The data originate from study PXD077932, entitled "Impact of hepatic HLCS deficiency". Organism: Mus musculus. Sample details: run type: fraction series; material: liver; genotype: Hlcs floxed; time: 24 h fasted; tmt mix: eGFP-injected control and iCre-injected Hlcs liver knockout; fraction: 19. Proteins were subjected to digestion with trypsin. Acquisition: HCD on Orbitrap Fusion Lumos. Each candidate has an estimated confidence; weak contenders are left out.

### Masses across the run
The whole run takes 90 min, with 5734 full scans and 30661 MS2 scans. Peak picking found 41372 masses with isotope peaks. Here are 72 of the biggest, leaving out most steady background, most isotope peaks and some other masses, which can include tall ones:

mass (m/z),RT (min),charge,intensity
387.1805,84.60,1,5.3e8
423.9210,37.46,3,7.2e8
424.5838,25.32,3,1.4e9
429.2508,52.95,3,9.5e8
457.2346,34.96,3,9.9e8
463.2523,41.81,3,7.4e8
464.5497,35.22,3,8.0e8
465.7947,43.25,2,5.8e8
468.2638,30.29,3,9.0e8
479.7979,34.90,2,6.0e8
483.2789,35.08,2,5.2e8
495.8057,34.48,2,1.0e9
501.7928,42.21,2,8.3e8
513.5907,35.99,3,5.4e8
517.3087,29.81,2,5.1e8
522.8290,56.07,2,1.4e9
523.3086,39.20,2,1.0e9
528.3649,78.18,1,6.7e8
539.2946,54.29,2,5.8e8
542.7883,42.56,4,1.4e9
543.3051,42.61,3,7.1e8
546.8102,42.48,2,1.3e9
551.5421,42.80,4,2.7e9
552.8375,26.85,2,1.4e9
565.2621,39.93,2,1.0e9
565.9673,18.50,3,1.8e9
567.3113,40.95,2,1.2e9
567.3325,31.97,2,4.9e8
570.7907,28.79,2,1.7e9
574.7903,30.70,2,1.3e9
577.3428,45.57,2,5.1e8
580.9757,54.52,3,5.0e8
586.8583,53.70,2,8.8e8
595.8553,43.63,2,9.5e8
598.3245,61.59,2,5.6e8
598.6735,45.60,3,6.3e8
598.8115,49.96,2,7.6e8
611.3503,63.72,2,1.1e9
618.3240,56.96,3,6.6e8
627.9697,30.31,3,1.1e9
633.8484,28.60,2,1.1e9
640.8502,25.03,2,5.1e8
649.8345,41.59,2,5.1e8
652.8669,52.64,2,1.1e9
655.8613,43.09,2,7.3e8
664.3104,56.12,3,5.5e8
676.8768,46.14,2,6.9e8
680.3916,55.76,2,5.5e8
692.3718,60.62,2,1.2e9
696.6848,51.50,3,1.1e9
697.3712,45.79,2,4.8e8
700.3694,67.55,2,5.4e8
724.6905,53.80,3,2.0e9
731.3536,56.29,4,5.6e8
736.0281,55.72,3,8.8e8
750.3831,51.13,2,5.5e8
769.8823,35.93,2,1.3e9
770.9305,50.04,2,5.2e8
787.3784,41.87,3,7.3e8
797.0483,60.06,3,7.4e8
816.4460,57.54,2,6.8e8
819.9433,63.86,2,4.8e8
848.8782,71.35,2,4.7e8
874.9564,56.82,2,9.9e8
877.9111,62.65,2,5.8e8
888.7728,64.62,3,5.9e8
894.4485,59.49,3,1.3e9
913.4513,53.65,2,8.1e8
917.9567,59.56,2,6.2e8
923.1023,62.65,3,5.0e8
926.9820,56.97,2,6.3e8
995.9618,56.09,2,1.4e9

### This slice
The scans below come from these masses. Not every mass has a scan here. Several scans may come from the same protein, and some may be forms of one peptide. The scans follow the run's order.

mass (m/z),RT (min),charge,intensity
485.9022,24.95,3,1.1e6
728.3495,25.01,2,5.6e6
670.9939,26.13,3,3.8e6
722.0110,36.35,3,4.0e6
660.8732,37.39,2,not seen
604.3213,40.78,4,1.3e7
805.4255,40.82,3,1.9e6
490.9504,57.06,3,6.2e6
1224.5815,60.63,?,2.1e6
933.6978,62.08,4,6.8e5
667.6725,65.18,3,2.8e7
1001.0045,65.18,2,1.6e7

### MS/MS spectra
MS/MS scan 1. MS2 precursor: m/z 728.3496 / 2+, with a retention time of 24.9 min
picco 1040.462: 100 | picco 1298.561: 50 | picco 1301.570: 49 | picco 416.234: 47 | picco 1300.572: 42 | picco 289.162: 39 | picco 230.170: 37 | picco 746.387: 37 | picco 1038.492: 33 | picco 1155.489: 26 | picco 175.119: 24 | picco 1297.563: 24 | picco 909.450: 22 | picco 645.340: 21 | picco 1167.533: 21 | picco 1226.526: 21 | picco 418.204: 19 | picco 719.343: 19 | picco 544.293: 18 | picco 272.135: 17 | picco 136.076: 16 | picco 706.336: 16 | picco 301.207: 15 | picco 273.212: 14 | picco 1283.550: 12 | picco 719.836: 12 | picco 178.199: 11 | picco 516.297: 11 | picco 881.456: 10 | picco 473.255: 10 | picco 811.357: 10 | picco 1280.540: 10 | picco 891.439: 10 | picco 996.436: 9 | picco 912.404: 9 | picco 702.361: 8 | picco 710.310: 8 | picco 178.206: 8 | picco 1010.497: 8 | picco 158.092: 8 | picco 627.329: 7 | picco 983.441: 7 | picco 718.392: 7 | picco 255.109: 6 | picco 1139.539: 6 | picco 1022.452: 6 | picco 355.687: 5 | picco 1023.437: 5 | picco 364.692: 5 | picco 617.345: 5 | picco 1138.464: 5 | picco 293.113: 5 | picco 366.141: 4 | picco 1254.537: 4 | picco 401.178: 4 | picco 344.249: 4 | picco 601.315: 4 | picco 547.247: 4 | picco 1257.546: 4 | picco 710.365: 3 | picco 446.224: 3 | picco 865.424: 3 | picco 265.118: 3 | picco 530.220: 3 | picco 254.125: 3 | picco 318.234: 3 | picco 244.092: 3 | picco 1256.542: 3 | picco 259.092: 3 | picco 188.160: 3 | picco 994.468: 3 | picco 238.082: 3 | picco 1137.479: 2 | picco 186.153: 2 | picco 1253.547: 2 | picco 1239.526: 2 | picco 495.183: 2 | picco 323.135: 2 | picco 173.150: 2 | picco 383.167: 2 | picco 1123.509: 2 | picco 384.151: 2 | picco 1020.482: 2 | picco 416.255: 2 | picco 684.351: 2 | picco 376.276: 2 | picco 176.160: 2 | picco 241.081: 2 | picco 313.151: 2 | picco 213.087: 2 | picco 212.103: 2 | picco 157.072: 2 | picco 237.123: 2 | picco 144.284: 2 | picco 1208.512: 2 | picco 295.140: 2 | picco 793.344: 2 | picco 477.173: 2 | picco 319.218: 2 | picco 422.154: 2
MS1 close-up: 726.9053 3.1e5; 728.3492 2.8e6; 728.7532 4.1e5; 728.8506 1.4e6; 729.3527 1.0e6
Fragment annotation:
1040.462  y9
416.234  b2
289.162  y2
230.170  whole tag
746.387  b6
1038.492  b8
1155.489  y10
175.119  y1
909.450  b7
645.340  b5
1167.533  b9
418.204  y3
719.343  precursor-H2O^2+
544.293  b4
272.135  y2-NH3
136.076  Imm-Y
301.207  b1
273.212  a1
719.836  precursor-NH3^2+
516.297  a4
881.456  a7
473.255  b3
811.357  y6
891.439  b7-H2O
912.404  y7
710.310  y5
1010.497  a8
158.092  y1-NH3
627.329  b5-H2O
983.441  y8
718.392  a6
1139.539  a9
1022.452  y9-H2O
1023.437  y9-NH3
617.345  a5
1138.464  y10-NH3
293.113  int YE
401.178  y3-NH3
547.247  y4
265.118  int TY
530.220  y4-NH3
244.092  int EN
259.092  int EE
1137.479  y10-H2O
1020.482  b8-H2O
241.081  int EE-H2O
237.123  int TY-CO
793.344  y6-H2O
422.154  int YEE
Candidates:
1. (+229.16)-ADGATTYEENR (prob. 0.99)
Protein: Sphingosine kinase 2 (Sphk2, Q9JIA7)

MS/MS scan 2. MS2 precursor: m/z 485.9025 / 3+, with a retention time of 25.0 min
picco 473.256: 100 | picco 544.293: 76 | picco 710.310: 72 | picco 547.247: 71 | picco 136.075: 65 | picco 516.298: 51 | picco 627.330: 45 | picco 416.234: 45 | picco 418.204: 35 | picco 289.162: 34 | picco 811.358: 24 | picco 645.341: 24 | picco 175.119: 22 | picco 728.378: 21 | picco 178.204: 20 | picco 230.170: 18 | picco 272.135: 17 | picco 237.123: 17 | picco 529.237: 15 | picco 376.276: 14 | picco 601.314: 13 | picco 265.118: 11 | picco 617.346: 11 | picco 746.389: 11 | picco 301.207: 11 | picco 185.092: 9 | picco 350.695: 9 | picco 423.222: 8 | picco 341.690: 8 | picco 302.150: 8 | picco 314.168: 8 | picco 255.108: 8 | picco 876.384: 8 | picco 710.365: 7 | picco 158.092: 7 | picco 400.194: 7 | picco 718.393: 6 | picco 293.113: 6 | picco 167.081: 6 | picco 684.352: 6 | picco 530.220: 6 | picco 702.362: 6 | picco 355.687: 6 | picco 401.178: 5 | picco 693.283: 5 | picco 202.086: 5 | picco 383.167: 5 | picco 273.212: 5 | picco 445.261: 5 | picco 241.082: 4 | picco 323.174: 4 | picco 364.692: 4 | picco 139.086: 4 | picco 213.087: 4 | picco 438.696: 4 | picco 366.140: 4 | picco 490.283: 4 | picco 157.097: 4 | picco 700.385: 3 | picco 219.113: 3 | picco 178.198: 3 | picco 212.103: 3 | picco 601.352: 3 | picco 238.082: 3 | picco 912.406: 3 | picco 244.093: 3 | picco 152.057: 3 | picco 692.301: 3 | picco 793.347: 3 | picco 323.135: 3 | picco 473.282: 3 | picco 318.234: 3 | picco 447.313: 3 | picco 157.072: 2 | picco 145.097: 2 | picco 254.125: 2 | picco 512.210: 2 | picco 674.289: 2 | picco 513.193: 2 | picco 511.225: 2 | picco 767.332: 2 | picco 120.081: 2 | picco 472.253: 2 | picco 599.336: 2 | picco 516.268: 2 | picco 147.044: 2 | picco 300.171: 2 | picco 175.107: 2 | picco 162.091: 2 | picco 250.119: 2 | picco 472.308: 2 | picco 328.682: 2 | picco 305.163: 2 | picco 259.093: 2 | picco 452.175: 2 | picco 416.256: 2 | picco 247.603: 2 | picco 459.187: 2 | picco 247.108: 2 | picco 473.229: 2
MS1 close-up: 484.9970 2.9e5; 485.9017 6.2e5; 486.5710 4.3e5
Same neutral mass as scan 1, in a different charge state and at about the same time. Shared peaks include that scan's b6, y1, y2, y3, y4, y5, y6 and y7.
Fragment annotation:
473.256  b3
544.293  b4
710.310  y5
547.247  y4
136.075  Imm-Y
516.298  a4
627.330  b5-H2O
416.234  b2
418.204  y3
289.162  y2
811.358  y6
645.341  b5
175.119  y1
728.378  b6-H2O
230.170  whole tag
272.135  y2-NH3
237.123  int TY-CO
529.237  y4-H2O
265.118  int TY
617.346  a5
746.389  b6
301.207  b1
158.092  y1-NH3
400.194  y3-H2O
718.393  a6
293.113  int YE
530.220  y4-NH3
401.178  y3-NH3
693.283  y5-NH3
273.212  a1
445.261  a3
241.082  int EE-H2O
912.406  y7
244.093  int EN
692.301  y5-H2O
793.347  y6-H2O
259.093  int EE
247.108  int TY-H2O
Candidates:
1. (+229.16)-ADGATTYEENR (prob. 0.99)
Protein: Sphingosine kinase 2 (Sphk2, Q9JIA7)

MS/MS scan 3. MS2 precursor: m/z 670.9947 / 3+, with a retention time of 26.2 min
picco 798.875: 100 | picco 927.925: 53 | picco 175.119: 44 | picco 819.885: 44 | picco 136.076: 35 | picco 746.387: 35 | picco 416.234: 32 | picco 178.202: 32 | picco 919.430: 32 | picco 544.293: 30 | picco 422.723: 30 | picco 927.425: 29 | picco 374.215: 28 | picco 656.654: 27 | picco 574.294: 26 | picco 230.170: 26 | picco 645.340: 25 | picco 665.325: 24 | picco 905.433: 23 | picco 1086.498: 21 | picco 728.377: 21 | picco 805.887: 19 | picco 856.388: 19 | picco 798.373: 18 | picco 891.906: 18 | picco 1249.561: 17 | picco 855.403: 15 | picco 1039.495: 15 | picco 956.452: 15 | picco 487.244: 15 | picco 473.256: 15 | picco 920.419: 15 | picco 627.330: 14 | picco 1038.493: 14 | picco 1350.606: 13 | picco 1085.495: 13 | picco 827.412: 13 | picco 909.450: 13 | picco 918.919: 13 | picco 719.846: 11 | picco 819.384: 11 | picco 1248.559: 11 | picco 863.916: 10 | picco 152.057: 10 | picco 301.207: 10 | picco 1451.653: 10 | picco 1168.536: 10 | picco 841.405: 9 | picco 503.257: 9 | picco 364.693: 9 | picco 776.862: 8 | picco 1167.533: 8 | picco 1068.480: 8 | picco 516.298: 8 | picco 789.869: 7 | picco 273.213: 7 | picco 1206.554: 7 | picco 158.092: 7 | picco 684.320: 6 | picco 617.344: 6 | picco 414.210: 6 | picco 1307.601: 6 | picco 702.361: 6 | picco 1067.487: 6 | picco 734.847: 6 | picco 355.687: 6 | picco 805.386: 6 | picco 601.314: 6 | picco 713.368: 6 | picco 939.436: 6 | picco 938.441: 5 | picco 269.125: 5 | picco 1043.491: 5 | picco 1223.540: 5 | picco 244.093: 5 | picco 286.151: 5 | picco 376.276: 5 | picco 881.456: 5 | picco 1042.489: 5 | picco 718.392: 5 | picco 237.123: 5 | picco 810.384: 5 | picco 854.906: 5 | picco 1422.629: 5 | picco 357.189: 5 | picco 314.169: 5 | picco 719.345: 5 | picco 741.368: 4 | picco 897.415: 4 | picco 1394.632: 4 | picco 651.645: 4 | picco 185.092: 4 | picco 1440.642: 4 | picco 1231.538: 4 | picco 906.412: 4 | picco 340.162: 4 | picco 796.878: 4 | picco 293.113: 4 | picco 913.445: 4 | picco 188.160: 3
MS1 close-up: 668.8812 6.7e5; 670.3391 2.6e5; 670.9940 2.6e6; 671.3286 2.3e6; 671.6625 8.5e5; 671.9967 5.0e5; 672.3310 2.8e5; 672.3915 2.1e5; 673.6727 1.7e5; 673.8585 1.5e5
Compared with scan 2, the neutral mass is about 555.28 Da heavier. Shared peaks include scan 2's b1, b2, b3, b4, b5, b6 and y1.
Fragment annotation:
175.119  y1
136.076  Imm-Y
746.387  b6
416.234  b2
544.293  b4
422.723  y7^2+
374.215  y3
574.294  y5
230.170  whole tag
645.340  b5
665.325  precursor-NH3^3+
728.377  b6-H2O
798.373  y14^2+
1039.495  b8 isotope
956.452  y8-NH3
487.244  y8^2+
473.256  b3
627.330  b5-H2O
1038.493  b8
1085.495  y9-NH3
827.412  y7-NH3
909.450  b7
819.384  b13^2+
1248.559  y10-NH3
301.207  b1
1168.536  b9 isotope
503.257  y4
1167.533  b9
516.298  a4
273.213  a1
158.092  y1-NH3
617.344  a5
414.210  y7-NH3^2+
713.368  y6-NH3
244.093  int EN
286.151  y2-NH3
881.456  a7
718.392  a6
810.384  b13-H2O^2+
854.906  b14^2+
357.189  y3-NH3
719.345  b11^2+
293.113  int YE
Candidates:
1. (+229.16)-ADGATTYEENRAEAQR (prob. 0.99)
Protein: Sphingosine kinase 2 (Sphk2, Q9JIA7)

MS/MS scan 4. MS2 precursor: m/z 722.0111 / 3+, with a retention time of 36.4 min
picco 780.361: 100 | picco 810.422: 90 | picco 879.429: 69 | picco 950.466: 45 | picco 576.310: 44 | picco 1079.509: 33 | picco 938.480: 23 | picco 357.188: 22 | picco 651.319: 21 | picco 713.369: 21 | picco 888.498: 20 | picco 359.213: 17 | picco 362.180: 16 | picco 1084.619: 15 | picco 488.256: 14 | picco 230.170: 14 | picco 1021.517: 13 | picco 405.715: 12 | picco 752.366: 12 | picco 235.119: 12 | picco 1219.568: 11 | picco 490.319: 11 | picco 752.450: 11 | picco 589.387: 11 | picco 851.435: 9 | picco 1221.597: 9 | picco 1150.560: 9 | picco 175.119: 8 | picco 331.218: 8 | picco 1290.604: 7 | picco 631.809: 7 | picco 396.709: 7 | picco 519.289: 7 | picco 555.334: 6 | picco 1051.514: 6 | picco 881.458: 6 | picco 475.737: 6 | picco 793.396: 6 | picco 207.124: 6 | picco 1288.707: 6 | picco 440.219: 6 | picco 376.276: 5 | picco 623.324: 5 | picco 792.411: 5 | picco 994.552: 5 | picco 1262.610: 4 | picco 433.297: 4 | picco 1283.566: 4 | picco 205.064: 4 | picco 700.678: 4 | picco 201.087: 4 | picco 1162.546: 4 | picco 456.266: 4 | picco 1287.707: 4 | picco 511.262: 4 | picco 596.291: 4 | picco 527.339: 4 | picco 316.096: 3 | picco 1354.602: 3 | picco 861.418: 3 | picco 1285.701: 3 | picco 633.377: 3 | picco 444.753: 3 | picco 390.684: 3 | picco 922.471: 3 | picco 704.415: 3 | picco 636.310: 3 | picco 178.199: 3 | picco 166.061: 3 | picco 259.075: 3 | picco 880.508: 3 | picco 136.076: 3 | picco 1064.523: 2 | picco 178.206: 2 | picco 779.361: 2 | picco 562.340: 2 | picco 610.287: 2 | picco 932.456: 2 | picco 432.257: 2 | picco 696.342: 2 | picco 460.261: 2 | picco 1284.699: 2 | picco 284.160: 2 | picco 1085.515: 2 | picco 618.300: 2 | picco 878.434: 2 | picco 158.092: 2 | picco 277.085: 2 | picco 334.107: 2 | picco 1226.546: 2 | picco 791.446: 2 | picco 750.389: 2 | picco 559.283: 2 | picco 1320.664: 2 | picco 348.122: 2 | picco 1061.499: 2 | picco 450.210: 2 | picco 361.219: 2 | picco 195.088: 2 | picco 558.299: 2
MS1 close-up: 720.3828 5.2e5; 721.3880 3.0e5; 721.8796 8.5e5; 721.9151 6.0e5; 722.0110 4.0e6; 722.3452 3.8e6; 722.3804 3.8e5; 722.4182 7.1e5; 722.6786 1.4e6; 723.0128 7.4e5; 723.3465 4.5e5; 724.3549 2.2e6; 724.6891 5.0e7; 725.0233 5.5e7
Fragment annotation:
780.361  b4
810.422  y8
879.429  b5
950.466  b6
576.310  y6
1079.509  b7
938.480  y10
357.188  y7^2+
651.319  b3
713.369  y7
359.213  b1
488.256  b2
230.170  whole tag
1021.517  y11-CH4SO
405.715  y8^2+
752.366  a4
235.119  int PH
1219.568  b9-CH4SO
851.435  a5
1221.597  y13-CH4SO
1150.560  y12-CH4SO
175.119  y1
331.218  a1
1290.604  b10-CH4SO
396.709  y8-H2O^2+
519.289  y5
1051.514  a7
881.458  y9
793.396  y8-NH3
207.124  int PH-CO
623.324  a3
792.411  y8-H2O
1283.566  b9
205.064  int M(+15.99)G
700.678  precursor-CH4SO^3+
201.087  int AE
1162.546  b8-CH4SO
316.096  int EM(+15.99)G-H2O
1354.602  b10
861.418  b5-H2O
922.471  a6
259.075  int EM(+15.99)-H2O
136.076  Imm-Y
932.456  b6-H2O
432.257  y4
696.342  y7-NH3
460.261  a2
1085.515  y11
158.092  y1-NH3
277.085  int EM(+15.99)
334.107  int EM(+15.99)G
1226.546  b8
559.283  y6-NH3
1320.664  y14-CH4SO
348.122  int AEM(+15.99)
1061.499  b7-H2O
450.210  int PHGSA
361.219  y3
195.088  int HG
558.299  y6-H2O
Candidates:
1. (+229.16)-EEYEVAEM(+15.99)GAPHGSASVR (prob. 0.99)
Protein: Interferon-induced transmembrane protein 3 (Ifitm3, Q9CQW9)
Apparently also in the isolation window: (+229.16)-EPVPSAAEGK(+229.16), charge 2, m/z 721.92; its peaks: y1 376.276, y2 433.297, b2 456.266, b3 555.334, y3 562.340, y4 633.377, y5 704.415, y6 791.446, y7 888.498, y9 1084.619

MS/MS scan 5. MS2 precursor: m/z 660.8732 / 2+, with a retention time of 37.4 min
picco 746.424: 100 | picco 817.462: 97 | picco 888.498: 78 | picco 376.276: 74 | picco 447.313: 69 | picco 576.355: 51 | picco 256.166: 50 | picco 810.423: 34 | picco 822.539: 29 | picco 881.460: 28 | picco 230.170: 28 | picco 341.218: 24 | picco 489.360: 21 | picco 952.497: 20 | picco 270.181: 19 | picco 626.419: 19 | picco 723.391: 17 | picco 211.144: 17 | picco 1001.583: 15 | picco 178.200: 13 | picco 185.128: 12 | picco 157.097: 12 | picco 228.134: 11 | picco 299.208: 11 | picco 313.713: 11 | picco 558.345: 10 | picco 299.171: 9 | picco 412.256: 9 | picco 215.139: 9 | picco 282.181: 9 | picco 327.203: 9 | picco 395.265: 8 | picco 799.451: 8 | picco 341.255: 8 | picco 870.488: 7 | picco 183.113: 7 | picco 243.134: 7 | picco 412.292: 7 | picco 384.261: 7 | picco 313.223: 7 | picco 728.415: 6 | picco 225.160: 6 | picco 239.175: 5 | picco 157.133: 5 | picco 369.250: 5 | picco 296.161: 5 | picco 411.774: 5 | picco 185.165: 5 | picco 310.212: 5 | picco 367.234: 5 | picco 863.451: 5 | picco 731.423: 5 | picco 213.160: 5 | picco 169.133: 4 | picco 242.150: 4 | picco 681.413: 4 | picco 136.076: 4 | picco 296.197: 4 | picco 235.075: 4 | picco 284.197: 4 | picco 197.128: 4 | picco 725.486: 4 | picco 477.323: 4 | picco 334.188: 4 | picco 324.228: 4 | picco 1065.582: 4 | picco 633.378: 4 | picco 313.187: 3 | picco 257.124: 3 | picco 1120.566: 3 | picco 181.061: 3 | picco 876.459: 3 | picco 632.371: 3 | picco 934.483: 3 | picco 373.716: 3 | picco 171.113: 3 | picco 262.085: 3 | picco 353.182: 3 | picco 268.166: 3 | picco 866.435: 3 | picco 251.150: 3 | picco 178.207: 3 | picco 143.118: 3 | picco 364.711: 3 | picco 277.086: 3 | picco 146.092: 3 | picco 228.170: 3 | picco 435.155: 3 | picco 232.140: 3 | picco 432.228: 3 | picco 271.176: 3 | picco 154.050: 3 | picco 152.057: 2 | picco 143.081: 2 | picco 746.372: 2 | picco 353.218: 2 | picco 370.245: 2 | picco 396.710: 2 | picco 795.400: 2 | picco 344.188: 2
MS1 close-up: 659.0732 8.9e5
Fragment annotation:
746.424  y5-CH4SO
817.462  y6-CH4SO
888.498  y7-CH4SO
376.276  y1
447.313  y2
576.355  y3
256.166  b3
810.423  y5
881.460  y6
230.170  whole tag
341.218  int GVLA
952.497  y7
270.181  int GVL
723.391  y4
1001.583  y8-CH4SO
157.097  b2
558.345  y3-H2O
341.255  a4
369.250  b4
863.451  y6-H2O
284.197  int VLA
1065.582  y8
934.483  y7-H2O
228.170  a3
435.155  int ASM(+15.99)E
432.228  y6-H2O^2+
396.710  y5-H2O^2+
Candidates:
1. VGVLAASM(+15.99)EAK(+229.16) (prob. 0.99)
Protein: LIM domain and actin-binding protein 1 (Lima1, Q9ERG0)

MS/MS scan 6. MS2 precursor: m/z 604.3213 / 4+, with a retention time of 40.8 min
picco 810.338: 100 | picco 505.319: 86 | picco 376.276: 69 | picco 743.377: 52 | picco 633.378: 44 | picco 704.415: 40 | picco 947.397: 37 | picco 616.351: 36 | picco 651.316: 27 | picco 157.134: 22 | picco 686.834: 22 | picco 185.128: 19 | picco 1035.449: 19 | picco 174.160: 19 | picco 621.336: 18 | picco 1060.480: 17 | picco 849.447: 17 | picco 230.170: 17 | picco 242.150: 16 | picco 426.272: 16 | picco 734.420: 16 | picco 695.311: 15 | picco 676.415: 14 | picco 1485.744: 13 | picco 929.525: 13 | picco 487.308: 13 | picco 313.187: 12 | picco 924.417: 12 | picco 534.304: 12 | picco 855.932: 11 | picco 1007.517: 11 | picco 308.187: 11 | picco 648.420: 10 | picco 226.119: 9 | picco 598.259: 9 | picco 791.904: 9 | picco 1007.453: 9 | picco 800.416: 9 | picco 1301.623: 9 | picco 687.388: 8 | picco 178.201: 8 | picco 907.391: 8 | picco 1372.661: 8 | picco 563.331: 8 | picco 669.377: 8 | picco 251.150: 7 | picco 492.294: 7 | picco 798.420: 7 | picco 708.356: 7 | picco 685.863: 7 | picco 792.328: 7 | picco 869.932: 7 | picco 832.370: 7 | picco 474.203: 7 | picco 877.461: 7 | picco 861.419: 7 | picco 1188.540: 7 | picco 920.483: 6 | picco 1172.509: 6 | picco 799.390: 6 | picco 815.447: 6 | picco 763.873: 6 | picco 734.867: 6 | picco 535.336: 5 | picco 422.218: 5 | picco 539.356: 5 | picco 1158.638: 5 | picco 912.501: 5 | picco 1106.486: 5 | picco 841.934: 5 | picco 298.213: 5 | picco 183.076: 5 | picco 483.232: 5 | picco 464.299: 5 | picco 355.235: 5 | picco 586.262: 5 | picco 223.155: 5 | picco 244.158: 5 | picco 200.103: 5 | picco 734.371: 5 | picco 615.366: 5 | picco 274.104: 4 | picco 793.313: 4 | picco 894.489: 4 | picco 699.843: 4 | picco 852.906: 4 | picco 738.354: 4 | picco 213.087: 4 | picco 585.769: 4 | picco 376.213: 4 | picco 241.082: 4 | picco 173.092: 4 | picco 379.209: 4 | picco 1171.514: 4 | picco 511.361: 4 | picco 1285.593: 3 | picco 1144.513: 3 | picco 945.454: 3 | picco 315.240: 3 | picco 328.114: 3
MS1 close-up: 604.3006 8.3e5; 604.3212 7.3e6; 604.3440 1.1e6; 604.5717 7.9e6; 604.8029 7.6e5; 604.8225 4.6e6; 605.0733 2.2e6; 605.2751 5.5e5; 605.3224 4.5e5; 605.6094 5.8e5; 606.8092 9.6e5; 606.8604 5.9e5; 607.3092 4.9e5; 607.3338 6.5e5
Fragment annotation:
505.319  y2
376.276  y1
743.377  b13^2+
633.378  y3
704.415  y4
616.351  y3-NH3
157.134  a2
185.128  b2
230.170  whole tag
242.150  int LQ
426.272  b4
695.311  int PDRNPD
676.415  b6
1485.744  b13
929.525  y6
487.308  y2-H2O
313.187  int ALQ
855.932  b15^2+
308.187  y3-H2O^2+
648.420  a6
226.119  int PQ
791.904  b14^2+
687.388  y4-NH3
251.150  int LH
492.294  int LQLH
685.863  b12^2+
869.932  y13^2+
861.419  y13-NH3^2+
815.447  y5-NH3
734.867  b13-NH3^2+
539.356  b5
1158.638  b10
912.501  y6-NH3
298.213  b3
483.232  int PDRN
355.235  int LQL
223.155  int LH-CO
244.158  y2-H2O^2+
200.103  int QA
734.371  b13-H2O^2+
615.366  y3-H2O
213.087  int PD
379.209  int QLH
511.361  a5
328.114  int PDD
Candidates:
1. LALQLHPDRNPDDPQAQEK(+229.16) (prob. 0.99)
Protein: DnaJ homolog subfamily B member 11 (Dnajb11, Q99KV1)

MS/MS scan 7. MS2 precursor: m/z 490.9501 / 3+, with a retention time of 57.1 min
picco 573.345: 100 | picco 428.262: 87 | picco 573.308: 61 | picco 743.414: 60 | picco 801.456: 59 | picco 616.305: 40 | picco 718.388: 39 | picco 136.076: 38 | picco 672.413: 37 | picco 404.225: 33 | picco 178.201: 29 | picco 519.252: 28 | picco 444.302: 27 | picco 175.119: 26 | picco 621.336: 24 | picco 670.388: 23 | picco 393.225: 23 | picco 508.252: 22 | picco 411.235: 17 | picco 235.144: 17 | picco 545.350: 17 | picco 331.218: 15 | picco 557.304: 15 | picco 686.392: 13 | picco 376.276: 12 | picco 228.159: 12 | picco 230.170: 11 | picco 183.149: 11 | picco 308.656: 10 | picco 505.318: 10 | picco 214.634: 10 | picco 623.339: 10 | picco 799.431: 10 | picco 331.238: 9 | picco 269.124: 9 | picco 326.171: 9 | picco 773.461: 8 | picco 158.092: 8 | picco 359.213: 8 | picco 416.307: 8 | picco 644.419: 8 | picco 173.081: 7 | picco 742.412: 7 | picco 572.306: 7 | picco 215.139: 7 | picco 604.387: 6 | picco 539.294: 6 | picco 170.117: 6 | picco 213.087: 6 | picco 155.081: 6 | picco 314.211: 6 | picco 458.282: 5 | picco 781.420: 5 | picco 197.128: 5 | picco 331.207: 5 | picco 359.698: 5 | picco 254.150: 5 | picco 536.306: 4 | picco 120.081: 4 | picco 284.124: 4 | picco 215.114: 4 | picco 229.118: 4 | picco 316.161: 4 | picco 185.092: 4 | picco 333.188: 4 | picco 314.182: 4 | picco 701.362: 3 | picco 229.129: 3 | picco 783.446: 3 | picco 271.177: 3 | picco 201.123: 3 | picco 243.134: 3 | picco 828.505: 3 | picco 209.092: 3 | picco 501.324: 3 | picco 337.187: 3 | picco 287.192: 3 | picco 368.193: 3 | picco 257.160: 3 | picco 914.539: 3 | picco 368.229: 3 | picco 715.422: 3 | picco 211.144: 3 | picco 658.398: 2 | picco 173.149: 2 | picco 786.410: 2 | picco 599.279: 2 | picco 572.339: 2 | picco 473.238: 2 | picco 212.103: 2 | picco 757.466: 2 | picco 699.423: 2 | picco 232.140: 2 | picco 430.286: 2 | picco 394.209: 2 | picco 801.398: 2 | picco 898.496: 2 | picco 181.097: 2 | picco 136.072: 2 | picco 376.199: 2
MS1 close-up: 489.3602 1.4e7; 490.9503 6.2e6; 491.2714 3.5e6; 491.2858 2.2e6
Fragment annotation:
573.345  b3
428.262  y4
801.456  b5
672.413  b4
444.302  b2
175.119  y1
670.388  y6
411.235  y4-NH3
545.350  a3
331.218  b1
557.304  y5
230.170  whole tag
214.634  y4^2+
799.431  y7
773.461  a5
158.092  y1-NH3
416.307  a2
644.419  a4
539.294  y5-H2O
781.420  y7-H2O
331.207  y3
254.150  int PGV
284.124  int EPG
314.182  y3-NH3
783.446  b5-H2O
257.160  y2-NH3
914.539  b6
898.496  y8
Candidates:
1. (+229.16)-TLEVEIEPGVR (prob. 0.99)
Protein: DnaJ homolog subfamily B member 11 (Dnajb11, Q99KV1)

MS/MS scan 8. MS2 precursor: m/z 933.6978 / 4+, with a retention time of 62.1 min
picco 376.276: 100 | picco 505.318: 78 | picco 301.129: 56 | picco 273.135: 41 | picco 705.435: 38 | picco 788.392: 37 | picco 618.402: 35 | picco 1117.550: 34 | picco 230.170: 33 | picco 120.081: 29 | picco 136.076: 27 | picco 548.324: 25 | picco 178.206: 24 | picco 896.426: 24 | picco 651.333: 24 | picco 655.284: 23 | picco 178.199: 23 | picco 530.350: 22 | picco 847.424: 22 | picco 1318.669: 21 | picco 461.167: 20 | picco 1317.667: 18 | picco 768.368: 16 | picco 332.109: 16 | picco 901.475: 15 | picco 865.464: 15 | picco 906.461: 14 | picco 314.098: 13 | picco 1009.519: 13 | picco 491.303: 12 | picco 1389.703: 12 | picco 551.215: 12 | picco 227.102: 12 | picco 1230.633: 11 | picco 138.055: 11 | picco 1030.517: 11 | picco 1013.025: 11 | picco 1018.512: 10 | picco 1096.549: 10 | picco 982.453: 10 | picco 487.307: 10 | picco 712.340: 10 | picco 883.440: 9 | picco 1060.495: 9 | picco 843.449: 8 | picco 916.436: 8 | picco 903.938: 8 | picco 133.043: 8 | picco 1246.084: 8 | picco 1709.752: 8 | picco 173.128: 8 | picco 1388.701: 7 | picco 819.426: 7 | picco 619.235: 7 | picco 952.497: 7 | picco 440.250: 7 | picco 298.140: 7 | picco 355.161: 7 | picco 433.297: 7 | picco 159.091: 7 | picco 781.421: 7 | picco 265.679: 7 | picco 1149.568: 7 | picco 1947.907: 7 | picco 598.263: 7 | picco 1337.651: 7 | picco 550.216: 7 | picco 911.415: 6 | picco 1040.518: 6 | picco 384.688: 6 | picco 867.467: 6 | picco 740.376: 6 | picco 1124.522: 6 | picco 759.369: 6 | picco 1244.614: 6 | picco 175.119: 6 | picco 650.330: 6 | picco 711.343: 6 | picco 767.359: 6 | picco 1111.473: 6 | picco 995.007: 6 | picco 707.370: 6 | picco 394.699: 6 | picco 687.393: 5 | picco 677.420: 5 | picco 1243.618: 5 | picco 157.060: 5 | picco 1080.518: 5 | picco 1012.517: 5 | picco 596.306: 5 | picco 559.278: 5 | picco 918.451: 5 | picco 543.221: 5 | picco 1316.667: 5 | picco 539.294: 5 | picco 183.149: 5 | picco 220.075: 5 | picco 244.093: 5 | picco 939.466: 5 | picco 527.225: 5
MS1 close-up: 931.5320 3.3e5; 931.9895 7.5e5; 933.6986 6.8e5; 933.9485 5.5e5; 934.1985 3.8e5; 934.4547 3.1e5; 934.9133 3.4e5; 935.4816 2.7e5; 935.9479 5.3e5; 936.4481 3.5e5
Fragment annotation:
376.276  y1
505.318  y2
301.129  b2
273.135  a2
705.435  y4
618.402  y3
230.170  whole tag
120.081  Imm-F
136.076  Imm-Y
896.426  b8
655.284  b6
768.368  b7
865.464  y5
1009.519  y7
227.102  int PE
1013.025  y16^2+ isotope
1096.549  y8
487.307  y2-H2O
133.043  Imm-C(cam)
952.497  y6
298.140  int PEA
355.161  int PEAG
598.263  b5
384.688  b7^2+
740.376  a7
1244.614  y9 isotope
711.343  b20^3+
1243.618  y9
1012.517  y16^2+
596.306  int PEAGIQ
527.225  b4
Candidates:
1. HYPEAGIQYSSTTTGDGRPLDIEFSGSC(+57.02)SLEK(+229.16) (prob. 0.99)
Protein: NADH dehydrogenase [ubiquinone] 1 alpha subcomplex subunit 10, mitochondrial (Ndufa10, Q99LC3)

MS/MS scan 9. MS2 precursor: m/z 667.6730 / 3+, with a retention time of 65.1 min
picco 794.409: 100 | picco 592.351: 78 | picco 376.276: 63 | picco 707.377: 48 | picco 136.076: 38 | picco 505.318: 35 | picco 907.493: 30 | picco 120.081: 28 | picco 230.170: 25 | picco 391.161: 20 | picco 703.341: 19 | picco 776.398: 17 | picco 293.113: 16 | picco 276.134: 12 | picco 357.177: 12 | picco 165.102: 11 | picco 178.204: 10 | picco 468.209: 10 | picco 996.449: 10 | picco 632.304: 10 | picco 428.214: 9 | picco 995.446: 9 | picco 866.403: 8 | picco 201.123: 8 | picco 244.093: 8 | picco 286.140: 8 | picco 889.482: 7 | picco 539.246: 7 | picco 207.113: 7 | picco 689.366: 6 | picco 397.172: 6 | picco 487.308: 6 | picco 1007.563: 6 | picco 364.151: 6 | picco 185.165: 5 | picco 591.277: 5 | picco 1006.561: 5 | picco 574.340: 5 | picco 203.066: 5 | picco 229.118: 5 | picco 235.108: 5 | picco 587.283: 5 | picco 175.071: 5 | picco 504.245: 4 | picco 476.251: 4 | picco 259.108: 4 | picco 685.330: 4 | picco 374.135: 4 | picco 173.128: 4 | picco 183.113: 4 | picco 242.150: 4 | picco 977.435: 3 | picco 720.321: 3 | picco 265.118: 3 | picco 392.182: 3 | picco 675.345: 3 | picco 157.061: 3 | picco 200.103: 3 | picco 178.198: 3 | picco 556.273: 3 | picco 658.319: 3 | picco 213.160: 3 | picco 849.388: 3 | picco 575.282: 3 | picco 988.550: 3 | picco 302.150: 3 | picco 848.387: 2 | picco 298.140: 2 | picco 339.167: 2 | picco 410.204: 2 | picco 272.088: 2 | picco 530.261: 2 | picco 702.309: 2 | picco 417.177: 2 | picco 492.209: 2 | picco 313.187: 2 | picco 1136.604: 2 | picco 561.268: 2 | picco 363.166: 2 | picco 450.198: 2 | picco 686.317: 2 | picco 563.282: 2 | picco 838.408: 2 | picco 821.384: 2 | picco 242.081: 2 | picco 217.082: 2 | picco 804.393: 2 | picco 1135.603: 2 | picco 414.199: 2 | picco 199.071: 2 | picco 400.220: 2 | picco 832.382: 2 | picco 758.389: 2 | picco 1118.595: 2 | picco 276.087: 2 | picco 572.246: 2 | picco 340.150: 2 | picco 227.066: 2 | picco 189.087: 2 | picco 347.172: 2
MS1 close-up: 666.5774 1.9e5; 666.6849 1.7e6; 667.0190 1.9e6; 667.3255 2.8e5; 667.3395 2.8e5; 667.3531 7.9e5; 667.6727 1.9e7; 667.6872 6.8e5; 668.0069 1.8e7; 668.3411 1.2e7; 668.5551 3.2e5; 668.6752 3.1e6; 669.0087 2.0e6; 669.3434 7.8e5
Fragment annotation:
794.409  y5
592.351  y3
376.276  y1
707.377  y4
136.076  Imm-Y
505.318  y2
907.493  y6
120.081  Imm-F
230.170  whole tag
391.161  b3
703.341  b7
776.398  y5-H2O
293.113  int YE
276.134  b2
357.177  int QDL
996.449  b9 isotope
632.304  b6
995.446  b9
866.403  b8
201.123  int LS
244.093  int QD
286.140  int DLG
889.482  y6-H2O
207.113  int AY-CO
689.366  y4-H2O
487.308  y2-H2O
1007.563  y7 isotope
364.151  int AYE
185.165  int VL-CO
1006.561  y7
574.340  y3-H2O
203.066  int SD
229.118  int DL
235.108  int AY
175.071  int SD-CO
504.245  b4
476.251  a4
259.108  b2-NH3
685.330  b7-H2O
374.135  b3-NH3
173.128  int LS-CO
183.113  int LS-H2O
242.150  int LGA
977.435  b9-H2O
265.118  int YE-CO
392.182  int YEV
675.345  a7
200.103  int GAA
213.160  int VL
988.550  y7-H2O
848.387  b8-H2O
313.187  int LGAA
1136.604  y8 isotope
561.268  b5
363.166  a3
686.317  b7-NH3
838.408  a8
217.082  int SE
1135.603  y8
414.199  int QDLG
199.071  int SE-H2O
189.087  int SE-CO
Candidates:
1. FQDLGAAYEVLSDSEK(+229.16) (prob. 0.99)
Protein: DnaJ homolog subfamily B member 11 (Dnajb11, Q99KV1)

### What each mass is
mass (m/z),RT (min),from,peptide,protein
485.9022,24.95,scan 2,(+229.16)-ADGATTYEENR,Sphk2
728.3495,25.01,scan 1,(+229.16)-ADGATTYEENR,Sphk2
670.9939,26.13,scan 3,(+229.16)-ADGATTYEENRAEAQR,Sphk2
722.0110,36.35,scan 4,(+229.16)-EEYEVAEM(+15.99)GAPHGSASVR,Ifitm3
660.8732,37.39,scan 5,VGVLAASM(+15.99)EAK(+229.16),Lima1
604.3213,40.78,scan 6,LALQLHPDRNPDDPQAQEK(+229.16),Dnajb11
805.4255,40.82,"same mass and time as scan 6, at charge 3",LALQLHPDRNPDDPQAQEK(+229.16),Dnajb11
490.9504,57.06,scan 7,(+229.16)-TLEVEIEPGVR,Dnajb11
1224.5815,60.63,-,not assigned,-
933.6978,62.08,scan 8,HYPEAGIQYSSTTTGDGRPLDIEFSGSC(+57.02)SLEK(+229.16),Ndufa10
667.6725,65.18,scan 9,FQDLGAAYEVLSDSEK(+229.16),Dnajb11
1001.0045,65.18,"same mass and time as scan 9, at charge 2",FQDLGAAYEVLSDSEK(+229.16),Dnajb11

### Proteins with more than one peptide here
- Scans 1, 2 and 3: 2 peptides of Sphingosine kinase 2 (Sphk2, Q9JIA7). These scans cover residues 102-117 of its 617 residues.
- Scans 6, 7 and 9: 3 peptides of DnaJ homolog subfamily B member 11 (Dnajb11, Q99KV1). These scans cover residues 48-82 and 207-217 of its 358 residues.